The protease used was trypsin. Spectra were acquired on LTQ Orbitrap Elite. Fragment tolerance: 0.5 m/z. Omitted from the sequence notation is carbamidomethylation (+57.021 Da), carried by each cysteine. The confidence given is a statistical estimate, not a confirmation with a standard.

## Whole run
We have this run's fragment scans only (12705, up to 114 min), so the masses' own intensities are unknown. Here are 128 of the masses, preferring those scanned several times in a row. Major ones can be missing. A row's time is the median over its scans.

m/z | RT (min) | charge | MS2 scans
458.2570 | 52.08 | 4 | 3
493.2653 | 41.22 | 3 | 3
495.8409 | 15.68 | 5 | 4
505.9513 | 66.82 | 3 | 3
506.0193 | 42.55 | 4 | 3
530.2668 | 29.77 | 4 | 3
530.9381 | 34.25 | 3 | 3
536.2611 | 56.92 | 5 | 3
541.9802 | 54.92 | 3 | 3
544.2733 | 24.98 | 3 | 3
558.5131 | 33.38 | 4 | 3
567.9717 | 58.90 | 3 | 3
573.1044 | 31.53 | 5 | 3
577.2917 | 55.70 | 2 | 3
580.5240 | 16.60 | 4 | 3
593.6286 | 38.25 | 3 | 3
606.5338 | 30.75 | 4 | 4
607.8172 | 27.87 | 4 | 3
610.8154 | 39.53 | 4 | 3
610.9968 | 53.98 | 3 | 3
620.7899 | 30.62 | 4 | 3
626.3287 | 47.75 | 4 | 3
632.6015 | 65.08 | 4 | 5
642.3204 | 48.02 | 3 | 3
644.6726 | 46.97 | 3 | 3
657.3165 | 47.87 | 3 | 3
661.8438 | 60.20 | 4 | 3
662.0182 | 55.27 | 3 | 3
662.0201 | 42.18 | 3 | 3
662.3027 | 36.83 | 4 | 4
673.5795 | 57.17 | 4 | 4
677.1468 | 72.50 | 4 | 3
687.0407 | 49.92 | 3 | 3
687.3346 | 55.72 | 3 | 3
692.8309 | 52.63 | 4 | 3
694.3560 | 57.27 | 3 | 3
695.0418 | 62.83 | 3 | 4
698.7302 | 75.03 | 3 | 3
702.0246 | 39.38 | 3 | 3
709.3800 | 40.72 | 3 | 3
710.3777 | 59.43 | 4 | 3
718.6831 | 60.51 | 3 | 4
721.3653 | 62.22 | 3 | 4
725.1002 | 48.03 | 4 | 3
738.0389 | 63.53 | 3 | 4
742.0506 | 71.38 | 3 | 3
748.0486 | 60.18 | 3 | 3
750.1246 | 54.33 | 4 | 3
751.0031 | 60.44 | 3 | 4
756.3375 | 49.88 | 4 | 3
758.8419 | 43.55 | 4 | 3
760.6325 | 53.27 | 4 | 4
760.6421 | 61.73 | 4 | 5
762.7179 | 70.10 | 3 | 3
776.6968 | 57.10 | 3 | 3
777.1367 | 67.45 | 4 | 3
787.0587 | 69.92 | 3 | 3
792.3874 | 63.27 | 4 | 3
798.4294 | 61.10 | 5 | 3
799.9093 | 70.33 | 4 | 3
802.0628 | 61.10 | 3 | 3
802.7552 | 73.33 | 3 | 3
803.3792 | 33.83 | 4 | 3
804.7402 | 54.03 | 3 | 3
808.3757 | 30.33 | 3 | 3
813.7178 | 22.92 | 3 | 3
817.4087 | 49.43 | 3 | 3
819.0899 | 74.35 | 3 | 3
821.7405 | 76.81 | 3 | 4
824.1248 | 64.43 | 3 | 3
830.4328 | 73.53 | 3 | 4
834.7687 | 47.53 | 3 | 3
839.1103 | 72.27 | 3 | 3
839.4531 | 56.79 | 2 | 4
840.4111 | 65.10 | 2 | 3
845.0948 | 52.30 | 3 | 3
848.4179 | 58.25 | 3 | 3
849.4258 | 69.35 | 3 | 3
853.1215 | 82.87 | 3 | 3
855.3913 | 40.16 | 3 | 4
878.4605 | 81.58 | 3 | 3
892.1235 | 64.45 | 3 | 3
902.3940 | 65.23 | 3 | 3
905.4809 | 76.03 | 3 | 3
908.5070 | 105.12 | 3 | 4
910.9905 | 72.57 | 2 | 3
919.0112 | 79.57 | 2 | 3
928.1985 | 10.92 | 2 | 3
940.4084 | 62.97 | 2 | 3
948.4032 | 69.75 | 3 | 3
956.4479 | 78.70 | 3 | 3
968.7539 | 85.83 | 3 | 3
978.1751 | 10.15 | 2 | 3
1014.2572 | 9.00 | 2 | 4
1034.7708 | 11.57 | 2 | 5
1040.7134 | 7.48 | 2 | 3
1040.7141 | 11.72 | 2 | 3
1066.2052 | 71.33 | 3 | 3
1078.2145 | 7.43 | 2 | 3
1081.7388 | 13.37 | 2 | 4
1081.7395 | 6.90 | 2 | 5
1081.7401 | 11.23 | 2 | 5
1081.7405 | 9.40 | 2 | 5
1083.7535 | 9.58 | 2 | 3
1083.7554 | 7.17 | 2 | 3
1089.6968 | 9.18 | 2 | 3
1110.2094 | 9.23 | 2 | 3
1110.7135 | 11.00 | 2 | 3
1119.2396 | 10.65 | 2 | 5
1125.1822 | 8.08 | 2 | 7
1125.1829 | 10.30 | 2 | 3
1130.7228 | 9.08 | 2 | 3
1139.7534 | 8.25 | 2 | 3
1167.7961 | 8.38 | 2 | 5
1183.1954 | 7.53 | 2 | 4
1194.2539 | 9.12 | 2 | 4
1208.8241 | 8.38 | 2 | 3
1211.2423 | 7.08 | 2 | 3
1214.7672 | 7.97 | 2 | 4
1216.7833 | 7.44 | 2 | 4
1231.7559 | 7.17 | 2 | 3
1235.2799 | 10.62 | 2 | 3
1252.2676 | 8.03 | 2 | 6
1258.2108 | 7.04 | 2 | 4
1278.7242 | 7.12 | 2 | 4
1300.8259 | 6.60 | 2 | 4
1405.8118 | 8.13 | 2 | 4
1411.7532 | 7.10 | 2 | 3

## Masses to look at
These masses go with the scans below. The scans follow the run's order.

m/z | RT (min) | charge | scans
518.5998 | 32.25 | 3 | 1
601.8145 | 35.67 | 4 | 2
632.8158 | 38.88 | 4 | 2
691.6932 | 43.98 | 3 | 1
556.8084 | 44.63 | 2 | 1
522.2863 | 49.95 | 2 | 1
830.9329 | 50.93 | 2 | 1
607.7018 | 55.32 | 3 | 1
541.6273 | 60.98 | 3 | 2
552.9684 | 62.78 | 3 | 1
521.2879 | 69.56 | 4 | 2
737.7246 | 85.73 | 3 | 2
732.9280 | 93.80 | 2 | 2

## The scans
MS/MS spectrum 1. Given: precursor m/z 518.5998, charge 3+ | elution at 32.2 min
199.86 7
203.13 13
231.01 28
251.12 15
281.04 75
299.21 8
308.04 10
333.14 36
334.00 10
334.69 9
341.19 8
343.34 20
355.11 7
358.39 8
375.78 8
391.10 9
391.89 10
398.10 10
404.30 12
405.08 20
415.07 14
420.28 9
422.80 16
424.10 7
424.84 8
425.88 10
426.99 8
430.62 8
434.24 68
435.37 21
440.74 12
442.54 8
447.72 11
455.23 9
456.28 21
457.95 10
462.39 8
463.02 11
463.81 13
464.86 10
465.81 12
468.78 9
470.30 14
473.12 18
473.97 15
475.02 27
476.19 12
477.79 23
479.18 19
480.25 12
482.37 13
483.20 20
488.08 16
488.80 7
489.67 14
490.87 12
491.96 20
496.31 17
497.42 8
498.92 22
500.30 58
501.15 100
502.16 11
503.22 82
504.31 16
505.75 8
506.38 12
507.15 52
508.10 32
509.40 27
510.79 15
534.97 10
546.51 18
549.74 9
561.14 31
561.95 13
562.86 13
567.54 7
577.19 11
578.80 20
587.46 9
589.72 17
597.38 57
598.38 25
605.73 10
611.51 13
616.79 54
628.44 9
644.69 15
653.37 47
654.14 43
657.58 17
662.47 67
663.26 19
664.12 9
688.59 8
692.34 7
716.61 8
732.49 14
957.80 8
Top hit: TEEQKVELYTASR [confident]
Assigned peaks: 203.13 = a2, 231.01 = b2, 333.14 = y3, 358.39 = b6++, 420.28 = y7++, 422.80 = b7++, 434.24 = y4, 435.37 = y4 M+1, 488.08 = b4, 561.14 = b9++, 597.38 = y5, 598.38 = y5 M+1, 611.51 = b10++, 662.47 = y11++, 692.34 = y6-H2O

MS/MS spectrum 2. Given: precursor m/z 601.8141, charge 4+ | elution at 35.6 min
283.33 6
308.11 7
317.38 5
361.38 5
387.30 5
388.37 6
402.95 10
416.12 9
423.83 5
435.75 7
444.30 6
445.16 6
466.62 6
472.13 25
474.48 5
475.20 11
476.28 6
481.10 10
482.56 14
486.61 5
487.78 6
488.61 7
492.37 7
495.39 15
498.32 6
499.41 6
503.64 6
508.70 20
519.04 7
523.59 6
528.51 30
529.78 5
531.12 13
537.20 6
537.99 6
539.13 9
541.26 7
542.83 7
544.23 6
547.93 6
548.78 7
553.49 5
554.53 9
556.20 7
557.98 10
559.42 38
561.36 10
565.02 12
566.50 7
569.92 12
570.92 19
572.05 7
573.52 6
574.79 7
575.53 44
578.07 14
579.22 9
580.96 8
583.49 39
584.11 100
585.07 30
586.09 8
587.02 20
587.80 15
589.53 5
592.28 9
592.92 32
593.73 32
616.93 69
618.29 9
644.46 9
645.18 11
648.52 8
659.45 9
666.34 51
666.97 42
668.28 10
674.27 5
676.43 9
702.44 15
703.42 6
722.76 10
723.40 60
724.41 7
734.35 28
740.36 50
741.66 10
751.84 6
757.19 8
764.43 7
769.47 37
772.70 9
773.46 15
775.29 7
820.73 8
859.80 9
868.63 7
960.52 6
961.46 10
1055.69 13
Top hit: VSISKENTTIVDGAGQKSDIEGR [confident]
Assigned peaks: 387.30 = b4, 402.95 = y7++, 481.10 = b9++, 482.56 = y14+++, 495.39 = y9++, 498.32 = b5-NH3, 559.42 = y11++, 578.07 = b11-H2O++, 587.02 = b11++, 616.93 = y12++, 644.46 = b6 or b12++, 666.34 = y13++, 676.43 = y6, 722.76 = y14++, 740.36 = y21+++ or b7-H2O, 769.47 = y22+++, 773.46 = y15++, 960.52 = b9

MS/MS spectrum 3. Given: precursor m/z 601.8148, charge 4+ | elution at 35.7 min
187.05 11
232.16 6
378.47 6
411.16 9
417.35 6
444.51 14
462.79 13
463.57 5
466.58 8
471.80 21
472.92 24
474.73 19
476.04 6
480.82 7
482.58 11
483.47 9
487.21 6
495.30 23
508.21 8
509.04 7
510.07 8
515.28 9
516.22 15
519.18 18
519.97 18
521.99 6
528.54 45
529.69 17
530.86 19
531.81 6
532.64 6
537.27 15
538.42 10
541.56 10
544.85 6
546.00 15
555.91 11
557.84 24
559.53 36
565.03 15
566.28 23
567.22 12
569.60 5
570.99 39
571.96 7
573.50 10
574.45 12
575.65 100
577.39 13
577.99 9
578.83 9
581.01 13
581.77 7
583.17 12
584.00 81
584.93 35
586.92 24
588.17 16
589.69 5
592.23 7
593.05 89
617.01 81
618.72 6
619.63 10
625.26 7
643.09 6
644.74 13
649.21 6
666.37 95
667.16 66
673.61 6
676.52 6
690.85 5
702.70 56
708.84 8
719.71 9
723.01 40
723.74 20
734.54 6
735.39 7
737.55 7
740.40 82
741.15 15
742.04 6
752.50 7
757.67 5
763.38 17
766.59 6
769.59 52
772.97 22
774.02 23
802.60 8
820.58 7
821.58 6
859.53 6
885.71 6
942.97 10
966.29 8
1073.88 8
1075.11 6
Same precursor as scan 2 and at about the same time. The peaks in common include scan 2's b11++, y9++, y11++, y12++, y13++, y14++ and y14+++.
Top hit: VSISKENTTIVDGAGQKSDIEGR [confident]
Assigned peaks: 187.05 = b2, 232.16 = y2, 482.58 = y14+++, 495.30 = y9++, 515.28 = b5, 516.22 = y15+++, 530.86 = y10++, 537.27 = b10++, 559.53 = y11++, 577.99 = b11-H2O++, 586.92 = b11++, 617.01 = y12++, 666.37 = y13++, 702.70 = y20+++, 708.84 = b14++, 723.01 = y14++, 740.40 = y21+++ or b7-H2O, 859.53 = b8, 966.29 = b19++

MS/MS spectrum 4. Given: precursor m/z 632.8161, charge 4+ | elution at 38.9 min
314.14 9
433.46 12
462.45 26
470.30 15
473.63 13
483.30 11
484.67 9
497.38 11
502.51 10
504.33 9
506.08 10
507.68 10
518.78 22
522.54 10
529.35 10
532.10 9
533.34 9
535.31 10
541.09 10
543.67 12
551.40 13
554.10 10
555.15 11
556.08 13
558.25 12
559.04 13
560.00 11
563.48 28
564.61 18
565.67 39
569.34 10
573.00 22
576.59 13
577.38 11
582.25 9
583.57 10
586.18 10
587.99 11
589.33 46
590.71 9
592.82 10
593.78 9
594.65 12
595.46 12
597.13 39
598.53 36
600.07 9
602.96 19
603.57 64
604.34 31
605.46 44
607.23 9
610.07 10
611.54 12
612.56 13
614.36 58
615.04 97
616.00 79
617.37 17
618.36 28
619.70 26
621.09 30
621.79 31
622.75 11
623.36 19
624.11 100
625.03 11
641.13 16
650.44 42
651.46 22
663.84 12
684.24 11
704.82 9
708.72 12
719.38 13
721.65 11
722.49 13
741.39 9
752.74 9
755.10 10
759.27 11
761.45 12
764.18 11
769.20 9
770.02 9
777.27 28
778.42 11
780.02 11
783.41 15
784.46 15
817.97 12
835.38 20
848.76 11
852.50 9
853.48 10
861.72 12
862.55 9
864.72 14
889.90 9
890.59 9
Top hit: AM(+15.99)DRIFILHADHEQNASTSTVR [fairly confident]
Assigned peaks: 462.45 = y4, 563.48 = y5, 565.67 = b14+++, 603.57 = b5 or b15+++, 650.44 = y6, 651.46 = y6 M+1, 708.72 = y13++, 777.27 = y14++

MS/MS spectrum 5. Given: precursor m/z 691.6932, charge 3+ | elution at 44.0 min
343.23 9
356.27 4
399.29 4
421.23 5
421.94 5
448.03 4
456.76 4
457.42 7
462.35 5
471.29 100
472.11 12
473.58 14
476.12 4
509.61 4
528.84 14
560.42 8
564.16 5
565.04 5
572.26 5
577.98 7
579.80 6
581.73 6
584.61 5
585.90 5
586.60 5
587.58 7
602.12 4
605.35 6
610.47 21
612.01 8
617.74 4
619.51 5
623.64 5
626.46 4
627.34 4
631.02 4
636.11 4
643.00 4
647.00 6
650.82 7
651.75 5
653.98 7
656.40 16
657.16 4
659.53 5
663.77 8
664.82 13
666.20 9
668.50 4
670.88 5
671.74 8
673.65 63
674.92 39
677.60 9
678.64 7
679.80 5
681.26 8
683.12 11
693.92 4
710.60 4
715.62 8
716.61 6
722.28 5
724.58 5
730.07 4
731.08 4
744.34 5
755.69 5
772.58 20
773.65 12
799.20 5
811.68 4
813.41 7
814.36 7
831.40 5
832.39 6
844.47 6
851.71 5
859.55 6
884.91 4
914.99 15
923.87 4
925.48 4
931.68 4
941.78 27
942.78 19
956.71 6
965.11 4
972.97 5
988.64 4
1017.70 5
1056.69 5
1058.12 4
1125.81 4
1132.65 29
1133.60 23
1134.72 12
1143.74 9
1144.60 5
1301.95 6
Top hit: NRDSSLVSASDPEELARVK [confident]
Assigned peaks: 471.29 = y8++, 473.58 = y4, 560.42 = b5, 586.60 = y5, 610.47 = b17+++, 656.40 = b6-NH3, 673.65 = b6, 715.62 = y6, 772.58 = b7, 773.65 = b7 M+1, 859.55 = b8, 941.78 = y8, 942.78 = y8 M+1, 1017.70 = b10, 1056.69 = y9, 1132.65 = b11, 1133.60 = b11 M+1, 1143.74 = y10, 1144.60 = y10 M+1, 1301.95 = y12

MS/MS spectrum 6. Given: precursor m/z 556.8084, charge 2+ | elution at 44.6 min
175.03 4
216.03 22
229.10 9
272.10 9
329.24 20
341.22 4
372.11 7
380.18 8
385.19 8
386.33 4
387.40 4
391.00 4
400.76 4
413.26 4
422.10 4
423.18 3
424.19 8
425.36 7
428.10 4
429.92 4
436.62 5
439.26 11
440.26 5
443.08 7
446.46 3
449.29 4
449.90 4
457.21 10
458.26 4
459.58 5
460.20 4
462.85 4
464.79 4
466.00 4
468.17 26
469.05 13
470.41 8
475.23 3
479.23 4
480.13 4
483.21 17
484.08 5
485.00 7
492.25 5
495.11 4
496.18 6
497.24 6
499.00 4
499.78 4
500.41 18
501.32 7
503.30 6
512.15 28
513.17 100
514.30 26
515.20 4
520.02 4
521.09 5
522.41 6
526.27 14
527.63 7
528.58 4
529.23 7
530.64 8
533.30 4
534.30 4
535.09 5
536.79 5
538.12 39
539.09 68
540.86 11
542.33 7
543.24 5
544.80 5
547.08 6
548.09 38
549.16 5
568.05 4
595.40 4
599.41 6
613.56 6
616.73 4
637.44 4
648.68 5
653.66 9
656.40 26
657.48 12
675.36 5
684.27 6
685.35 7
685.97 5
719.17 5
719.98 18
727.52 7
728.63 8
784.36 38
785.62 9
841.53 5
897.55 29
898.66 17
Top hit: SQLGAGVDLPR [confident]
Assigned peaks: 175.03 = y1, 216.03 = b2, 272.10 = y2, 329.24 = b3, 385.19 = y3, 439.26 = b5-H2O, 457.21 = b5, 483.21 = y4-NH3, 484.08 = y4-NH3 M+1, 497.24 = b6-NH3, 500.41 = y4, 501.32 = y4 M+1, 513.17 = y10++, 548.09 = parent-H2O++, 595.40 = b7-H2O, 599.41 = y5, 656.40 = y6, 657.48 = y6 M+1, 727.52 = y7, 784.36 = y8, 841.53 = b9, 897.55 = y9, 898.66 = y9 M+1

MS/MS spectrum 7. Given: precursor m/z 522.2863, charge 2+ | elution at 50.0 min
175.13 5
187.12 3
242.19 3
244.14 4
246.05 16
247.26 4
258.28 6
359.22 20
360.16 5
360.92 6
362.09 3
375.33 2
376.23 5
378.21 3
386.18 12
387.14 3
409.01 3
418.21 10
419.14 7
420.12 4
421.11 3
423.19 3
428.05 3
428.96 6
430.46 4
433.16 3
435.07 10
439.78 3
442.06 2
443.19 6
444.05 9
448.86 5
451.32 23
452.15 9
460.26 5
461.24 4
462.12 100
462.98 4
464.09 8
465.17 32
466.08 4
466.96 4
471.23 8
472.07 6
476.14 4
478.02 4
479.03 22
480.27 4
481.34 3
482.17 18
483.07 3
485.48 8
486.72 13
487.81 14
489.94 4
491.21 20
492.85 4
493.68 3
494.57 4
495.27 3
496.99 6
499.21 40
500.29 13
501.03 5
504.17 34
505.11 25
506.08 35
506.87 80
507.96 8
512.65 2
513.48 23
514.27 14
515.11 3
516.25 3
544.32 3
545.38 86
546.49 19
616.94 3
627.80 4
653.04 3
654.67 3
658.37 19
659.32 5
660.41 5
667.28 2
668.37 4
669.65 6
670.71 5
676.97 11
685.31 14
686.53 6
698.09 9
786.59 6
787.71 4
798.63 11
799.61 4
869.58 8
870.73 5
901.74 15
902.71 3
Top hit: AADQIWIAR [confident]
Assigned peaks: 175.13 = y1, 246.05 = y2, 359.22 = y3, 360.16 = y3 M+1, 386.18 = b4, 387.14 = b4 M+1, 451.32 = y7++, 482.17 = b5-NH3, 483.07 = b5-NH3 M+1, 486.72 = y8++, 499.21 = b5, 500.29 = b5 M+1, 513.48 = parent-H2O++, 545.38 = y4, 546.49 = y4 M+1, 658.37 = y5, 659.32 = y5 M+1, 667.28 = b6-H2O, 668.37 = b6-NH3, 685.31 = b6

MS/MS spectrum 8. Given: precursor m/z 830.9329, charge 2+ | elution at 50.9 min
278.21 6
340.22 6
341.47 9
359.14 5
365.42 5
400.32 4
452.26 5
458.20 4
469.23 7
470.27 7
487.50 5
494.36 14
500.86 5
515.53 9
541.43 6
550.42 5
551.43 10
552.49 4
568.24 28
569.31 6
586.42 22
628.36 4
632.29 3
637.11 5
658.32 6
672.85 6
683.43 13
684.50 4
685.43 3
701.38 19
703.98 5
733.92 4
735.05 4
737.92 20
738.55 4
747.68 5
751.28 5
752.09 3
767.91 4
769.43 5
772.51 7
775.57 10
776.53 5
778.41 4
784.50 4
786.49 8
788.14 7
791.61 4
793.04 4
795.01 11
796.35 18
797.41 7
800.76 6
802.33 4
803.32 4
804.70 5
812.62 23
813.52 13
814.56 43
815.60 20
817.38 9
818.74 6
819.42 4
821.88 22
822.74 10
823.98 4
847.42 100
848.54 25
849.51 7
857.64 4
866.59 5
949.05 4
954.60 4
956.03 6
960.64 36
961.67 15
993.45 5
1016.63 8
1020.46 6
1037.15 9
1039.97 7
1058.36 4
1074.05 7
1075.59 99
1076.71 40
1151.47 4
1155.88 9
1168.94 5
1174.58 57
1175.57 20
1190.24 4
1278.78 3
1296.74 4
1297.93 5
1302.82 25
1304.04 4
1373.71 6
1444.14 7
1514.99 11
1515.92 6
Top hit: SVTAQVDLPQQEFAK [confident]
Assigned peaks: 341.47 = b4-H2O, 359.14 = b4, 365.42 = y3, 469.23 = b5-H2O, 487.50 = b5, 494.36 = y4, 568.24 = b6-H2O, 586.42 = b6, 683.43 = b7-H2O, 701.38 = b7, 737.92 = y13++, 786.49 = a8, 796.35 = b8-H2O, 814.56 = b8, 815.60 = b8 M+1, 821.88 = parent-H2O++, 847.42 = y7, 848.54 = y7 M+1, 960.64 = y8, 961.67 = y8 M+1, 1075.59 = y9, 1076.71 = y9 M+1, 1174.58 = y10, 1175.57 = y10 M+1, 1278.78 = b12-H2O, 1296.74 = b12, 1302.82 = y11, 1373.71 = y12, 1514.99 = b14, 1515.92 = b14 M+1

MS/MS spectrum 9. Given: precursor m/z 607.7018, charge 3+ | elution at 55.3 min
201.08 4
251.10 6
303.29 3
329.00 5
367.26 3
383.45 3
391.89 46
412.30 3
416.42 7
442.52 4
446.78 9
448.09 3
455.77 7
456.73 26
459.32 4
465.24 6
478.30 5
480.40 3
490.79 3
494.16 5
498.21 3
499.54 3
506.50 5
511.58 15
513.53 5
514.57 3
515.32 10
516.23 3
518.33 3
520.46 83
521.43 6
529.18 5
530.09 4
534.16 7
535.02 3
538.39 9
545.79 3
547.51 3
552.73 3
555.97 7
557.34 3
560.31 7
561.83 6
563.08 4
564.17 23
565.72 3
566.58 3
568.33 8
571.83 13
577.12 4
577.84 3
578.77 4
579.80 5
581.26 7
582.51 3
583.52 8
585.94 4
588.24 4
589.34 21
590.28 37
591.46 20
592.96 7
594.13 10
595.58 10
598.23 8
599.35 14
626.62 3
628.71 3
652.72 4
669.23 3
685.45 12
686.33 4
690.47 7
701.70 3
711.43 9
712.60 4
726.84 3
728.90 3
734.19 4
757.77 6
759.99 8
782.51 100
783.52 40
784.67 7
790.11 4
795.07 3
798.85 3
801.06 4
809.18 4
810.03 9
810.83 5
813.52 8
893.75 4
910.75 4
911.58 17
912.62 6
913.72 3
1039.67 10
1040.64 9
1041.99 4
Top hit: LLKGVAEAEQPGLVIVGK [confident]
Assigned peaks: 303.29 = y3, 391.89 = b8++ or y8++, 412.30 = b4, 456.73 = b9++, 515.32 = y5, 516.23 = y5 M+1, 520.46 = y10++ or b10++, 685.45 = y7, 686.33 = y7 M+1, 711.43 = b7, 712.60 = b7 M+1, 759.99 = b15++, 782.51 = y8 or b8, 911.58 = b9, 912.62 = b9 M+1, 1039.67 = y10 or b10

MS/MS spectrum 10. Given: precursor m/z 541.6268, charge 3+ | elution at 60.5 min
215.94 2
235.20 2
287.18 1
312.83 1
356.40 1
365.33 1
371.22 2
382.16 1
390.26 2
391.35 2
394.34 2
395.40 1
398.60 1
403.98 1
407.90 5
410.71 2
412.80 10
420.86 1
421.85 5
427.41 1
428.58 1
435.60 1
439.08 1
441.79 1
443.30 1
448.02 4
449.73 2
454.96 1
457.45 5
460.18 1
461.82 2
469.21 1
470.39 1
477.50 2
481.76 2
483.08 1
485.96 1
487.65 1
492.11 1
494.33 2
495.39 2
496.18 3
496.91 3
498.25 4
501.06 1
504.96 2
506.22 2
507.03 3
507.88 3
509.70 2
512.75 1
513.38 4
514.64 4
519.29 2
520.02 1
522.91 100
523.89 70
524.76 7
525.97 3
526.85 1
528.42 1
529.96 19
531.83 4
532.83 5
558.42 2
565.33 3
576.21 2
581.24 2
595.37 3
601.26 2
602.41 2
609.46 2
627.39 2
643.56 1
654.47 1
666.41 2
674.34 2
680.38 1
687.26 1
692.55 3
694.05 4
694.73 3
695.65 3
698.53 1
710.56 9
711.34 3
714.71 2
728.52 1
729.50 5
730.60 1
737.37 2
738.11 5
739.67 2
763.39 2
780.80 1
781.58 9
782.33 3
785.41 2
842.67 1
Top hit: SKPDLSTLADTSFIK [confident]
Assigned peaks: 412.80 = b8-H2O++, 421.85 = b8++, 448.02 = y8++, 457.45 = b9++, 494.33 = y4, 595.37 = y5, 692.55 = y6-H2O, 710.56 = y6, 729.50 = b7, 730.60 = b7 M+1, 781.58 = y7

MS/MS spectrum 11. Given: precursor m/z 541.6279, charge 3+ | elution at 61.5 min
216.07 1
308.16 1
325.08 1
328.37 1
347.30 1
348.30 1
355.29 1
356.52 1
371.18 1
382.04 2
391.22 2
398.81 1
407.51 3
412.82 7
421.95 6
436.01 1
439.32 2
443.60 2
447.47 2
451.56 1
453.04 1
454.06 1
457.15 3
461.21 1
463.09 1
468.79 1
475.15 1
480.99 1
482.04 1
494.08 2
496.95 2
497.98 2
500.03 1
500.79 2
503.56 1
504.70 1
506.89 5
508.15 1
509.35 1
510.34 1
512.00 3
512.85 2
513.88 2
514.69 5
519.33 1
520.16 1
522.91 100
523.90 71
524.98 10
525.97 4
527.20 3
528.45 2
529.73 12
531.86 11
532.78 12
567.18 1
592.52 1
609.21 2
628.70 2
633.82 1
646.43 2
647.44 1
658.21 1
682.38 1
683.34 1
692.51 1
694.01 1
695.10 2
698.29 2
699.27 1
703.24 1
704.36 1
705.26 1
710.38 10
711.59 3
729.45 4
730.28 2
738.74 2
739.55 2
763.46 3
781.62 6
Same precursor as scan 10. Shared peaks include that scan's b7, b8++, y6 and y7.
Top hit: SKPDLSTLADTSFIK [confident]
Assigned peaks: 407.51 = y3, 412.82 = b8-H2O++, 421.95 = b8++, 532.78 = y10-H2O++, 710.38 = y6, 729.45 = b7, 730.28 = b7 M+1, 763.46 = y7-H2O, 781.62 = y7

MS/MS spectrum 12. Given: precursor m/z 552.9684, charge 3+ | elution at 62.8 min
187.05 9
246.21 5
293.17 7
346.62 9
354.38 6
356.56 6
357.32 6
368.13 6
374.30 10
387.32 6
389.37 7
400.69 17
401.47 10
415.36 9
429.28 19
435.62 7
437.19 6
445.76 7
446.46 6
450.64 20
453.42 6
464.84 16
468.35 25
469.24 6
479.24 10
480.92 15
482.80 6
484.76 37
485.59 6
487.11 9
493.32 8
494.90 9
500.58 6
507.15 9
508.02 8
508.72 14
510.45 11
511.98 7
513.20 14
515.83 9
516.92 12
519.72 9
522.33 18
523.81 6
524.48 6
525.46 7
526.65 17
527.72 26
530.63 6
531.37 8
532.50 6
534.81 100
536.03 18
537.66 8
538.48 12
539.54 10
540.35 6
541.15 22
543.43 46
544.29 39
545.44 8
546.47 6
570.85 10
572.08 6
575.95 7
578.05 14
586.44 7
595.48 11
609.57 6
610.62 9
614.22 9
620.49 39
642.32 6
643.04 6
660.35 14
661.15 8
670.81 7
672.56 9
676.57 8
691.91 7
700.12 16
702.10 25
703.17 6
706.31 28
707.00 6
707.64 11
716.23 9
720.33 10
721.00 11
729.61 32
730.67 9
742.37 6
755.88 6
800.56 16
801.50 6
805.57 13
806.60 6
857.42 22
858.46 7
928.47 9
Top hit: unknown

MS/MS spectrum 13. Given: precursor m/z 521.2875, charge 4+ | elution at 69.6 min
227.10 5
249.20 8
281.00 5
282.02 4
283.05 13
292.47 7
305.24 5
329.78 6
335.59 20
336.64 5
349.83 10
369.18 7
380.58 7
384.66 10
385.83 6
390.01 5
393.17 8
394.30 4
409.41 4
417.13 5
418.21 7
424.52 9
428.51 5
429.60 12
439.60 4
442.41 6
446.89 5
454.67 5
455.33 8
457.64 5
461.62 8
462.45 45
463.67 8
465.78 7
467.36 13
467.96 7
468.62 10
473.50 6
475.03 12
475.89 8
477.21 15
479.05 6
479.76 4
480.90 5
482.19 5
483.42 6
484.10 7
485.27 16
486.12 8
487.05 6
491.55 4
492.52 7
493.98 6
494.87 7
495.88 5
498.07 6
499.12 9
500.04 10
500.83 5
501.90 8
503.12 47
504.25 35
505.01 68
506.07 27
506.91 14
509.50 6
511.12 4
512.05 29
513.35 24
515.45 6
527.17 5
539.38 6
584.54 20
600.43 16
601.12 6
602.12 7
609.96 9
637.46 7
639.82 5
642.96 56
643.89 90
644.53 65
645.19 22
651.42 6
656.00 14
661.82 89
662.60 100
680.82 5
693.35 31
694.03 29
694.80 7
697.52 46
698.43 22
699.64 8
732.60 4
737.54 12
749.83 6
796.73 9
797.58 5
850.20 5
Top hit: VGVKAEIVSFEWGEYLKK [fairly confident]
Assigned peaks: 455.33 = b5, 462.45 = y7++, 600.43 = y9++, 609.96 = y15+++, 642.96 = y16+++, 643.89 = y10++, 661.82 = y17+++, 693.35 = y11++, 697.52 = b7, 698.43 = b7 M+1, 737.54 = y6

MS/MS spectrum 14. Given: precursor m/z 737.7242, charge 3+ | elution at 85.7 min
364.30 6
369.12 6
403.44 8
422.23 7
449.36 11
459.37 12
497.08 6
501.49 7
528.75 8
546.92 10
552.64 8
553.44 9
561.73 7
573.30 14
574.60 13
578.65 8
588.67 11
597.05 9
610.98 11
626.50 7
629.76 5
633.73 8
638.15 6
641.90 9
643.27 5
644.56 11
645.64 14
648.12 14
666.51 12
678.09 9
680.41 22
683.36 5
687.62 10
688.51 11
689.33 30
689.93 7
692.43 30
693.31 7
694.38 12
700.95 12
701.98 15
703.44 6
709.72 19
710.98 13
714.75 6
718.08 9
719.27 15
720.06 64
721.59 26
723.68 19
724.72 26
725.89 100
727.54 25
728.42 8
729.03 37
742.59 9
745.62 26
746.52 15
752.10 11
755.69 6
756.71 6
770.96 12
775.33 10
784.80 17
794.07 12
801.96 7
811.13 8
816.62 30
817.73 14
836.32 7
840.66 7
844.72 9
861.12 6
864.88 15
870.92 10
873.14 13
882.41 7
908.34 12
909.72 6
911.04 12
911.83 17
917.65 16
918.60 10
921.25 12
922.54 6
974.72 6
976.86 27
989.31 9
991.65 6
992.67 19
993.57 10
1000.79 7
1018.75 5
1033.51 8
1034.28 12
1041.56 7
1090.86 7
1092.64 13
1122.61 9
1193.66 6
Top hit: FSDVGWTDITATTATATVLLK [confident]
Assigned peaks: 449.36 = b4, 573.30 = y5, 626.50 = y6-H2O, 644.56 = y6, 648.12 = b12++, 692.43 = b6, 693.31 = b6 M+1, 727.54 = y7-H2O, 728.42 = y7-H2O M+1, 745.62 = y7, 746.52 = y7 M+1, 784.80 = b15++, 816.62 = y8, 817.73 = y8 M+1, 908.34 = b8, 917.65 = y9, 918.60 = y9 M+1, 976.86 = b19++, 989.31 = y19++, 1018.75 = y10, 1122.61 = b10, 1193.66 = b11

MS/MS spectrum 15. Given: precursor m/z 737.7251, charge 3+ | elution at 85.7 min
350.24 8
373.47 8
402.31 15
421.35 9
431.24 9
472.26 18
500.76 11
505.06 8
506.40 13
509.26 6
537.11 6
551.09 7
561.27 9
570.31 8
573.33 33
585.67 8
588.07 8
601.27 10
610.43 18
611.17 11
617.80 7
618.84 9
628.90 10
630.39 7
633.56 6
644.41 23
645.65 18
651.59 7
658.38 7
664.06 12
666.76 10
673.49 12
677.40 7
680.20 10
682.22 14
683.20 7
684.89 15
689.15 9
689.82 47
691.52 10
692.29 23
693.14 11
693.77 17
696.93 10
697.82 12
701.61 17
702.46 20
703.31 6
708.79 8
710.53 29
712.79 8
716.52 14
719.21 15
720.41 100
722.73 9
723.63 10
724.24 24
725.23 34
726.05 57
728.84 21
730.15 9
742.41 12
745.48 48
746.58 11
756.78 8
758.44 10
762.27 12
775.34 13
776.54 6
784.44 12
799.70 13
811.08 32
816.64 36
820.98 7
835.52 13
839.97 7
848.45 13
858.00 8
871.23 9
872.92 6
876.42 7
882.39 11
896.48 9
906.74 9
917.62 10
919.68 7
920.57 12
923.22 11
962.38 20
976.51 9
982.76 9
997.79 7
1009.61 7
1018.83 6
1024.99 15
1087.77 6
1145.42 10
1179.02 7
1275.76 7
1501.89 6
Same precursor as scan 14 and at about the same time. The peaks in common include scan 14's b6, b15++, b19++, y5, y6, y7, y8 and y9.
Top hit: FSDVGWTDITATTATATVLLK [confident]
Assigned peaks: 350.24 = b3, 472.26 = y4, 573.33 = y5, 644.41 = y6, 692.29 = b6, 693.14 = b6 M+1, 745.48 = y7, 746.58 = y7 M+1, 775.34 = b7-H2O or b15-H2O++, 784.44 = b15++, 811.08 = b16-H2O++, 816.64 = y8, 872.92 = y17-H2O++, 917.62 = y9, 976.51 = b19++, 1501.89 = y15-H2O

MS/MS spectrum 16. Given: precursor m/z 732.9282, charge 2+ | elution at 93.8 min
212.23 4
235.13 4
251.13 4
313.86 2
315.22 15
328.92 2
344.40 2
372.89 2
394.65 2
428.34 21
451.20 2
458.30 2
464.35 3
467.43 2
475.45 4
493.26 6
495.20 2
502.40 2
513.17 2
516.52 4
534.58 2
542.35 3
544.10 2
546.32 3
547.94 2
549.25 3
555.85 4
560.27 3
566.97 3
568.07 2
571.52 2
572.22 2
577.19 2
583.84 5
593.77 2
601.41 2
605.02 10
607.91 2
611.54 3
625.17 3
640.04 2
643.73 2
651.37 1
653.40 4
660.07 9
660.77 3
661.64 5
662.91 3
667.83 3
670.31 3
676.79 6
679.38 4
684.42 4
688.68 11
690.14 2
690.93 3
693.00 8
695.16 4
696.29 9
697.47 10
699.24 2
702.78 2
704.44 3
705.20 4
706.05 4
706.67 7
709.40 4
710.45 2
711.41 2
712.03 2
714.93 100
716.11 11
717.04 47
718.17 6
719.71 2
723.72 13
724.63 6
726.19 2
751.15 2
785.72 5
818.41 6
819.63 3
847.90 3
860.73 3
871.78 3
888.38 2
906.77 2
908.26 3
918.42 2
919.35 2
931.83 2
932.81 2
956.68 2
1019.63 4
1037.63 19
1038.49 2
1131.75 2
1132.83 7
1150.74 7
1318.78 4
Top hit: SVFTVLNYLLPAK [confident]
Assigned peaks: 315.22 = y3, 428.34 = y4, 704.44 = y6, 723.72 = parent-H2O++, 1019.63 = b9-H2O, 1037.63 = b9, 1038.49 = b9 M+1, 1150.74 = b10, 1318.78 = b12

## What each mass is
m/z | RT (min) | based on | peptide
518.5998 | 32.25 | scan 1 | TEEQKVELYTASR
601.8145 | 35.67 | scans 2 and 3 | VSISKENTTIVDGAGQKSDIEGR
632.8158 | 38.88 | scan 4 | AM(+15.99)DRIFILHADHEQNASTSTVR
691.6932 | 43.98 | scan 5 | NRDSSLVSASDPEELARVK
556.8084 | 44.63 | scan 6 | SQLGAGVDLPR
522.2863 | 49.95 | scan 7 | AADQIWIAR
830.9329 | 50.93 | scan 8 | SVTAQVDLPQQEFAK
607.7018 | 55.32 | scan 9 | LLKGVAEAEQPGLVIVGK
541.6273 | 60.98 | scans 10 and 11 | SKPDLSTLADTSFIK
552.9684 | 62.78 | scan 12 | not assigned
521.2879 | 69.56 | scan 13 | VGVKAEIVSFEWGEYLKK
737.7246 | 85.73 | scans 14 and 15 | FSDVGWTDITATTATATVLLK
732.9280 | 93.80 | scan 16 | SVFTVLNYLLPAK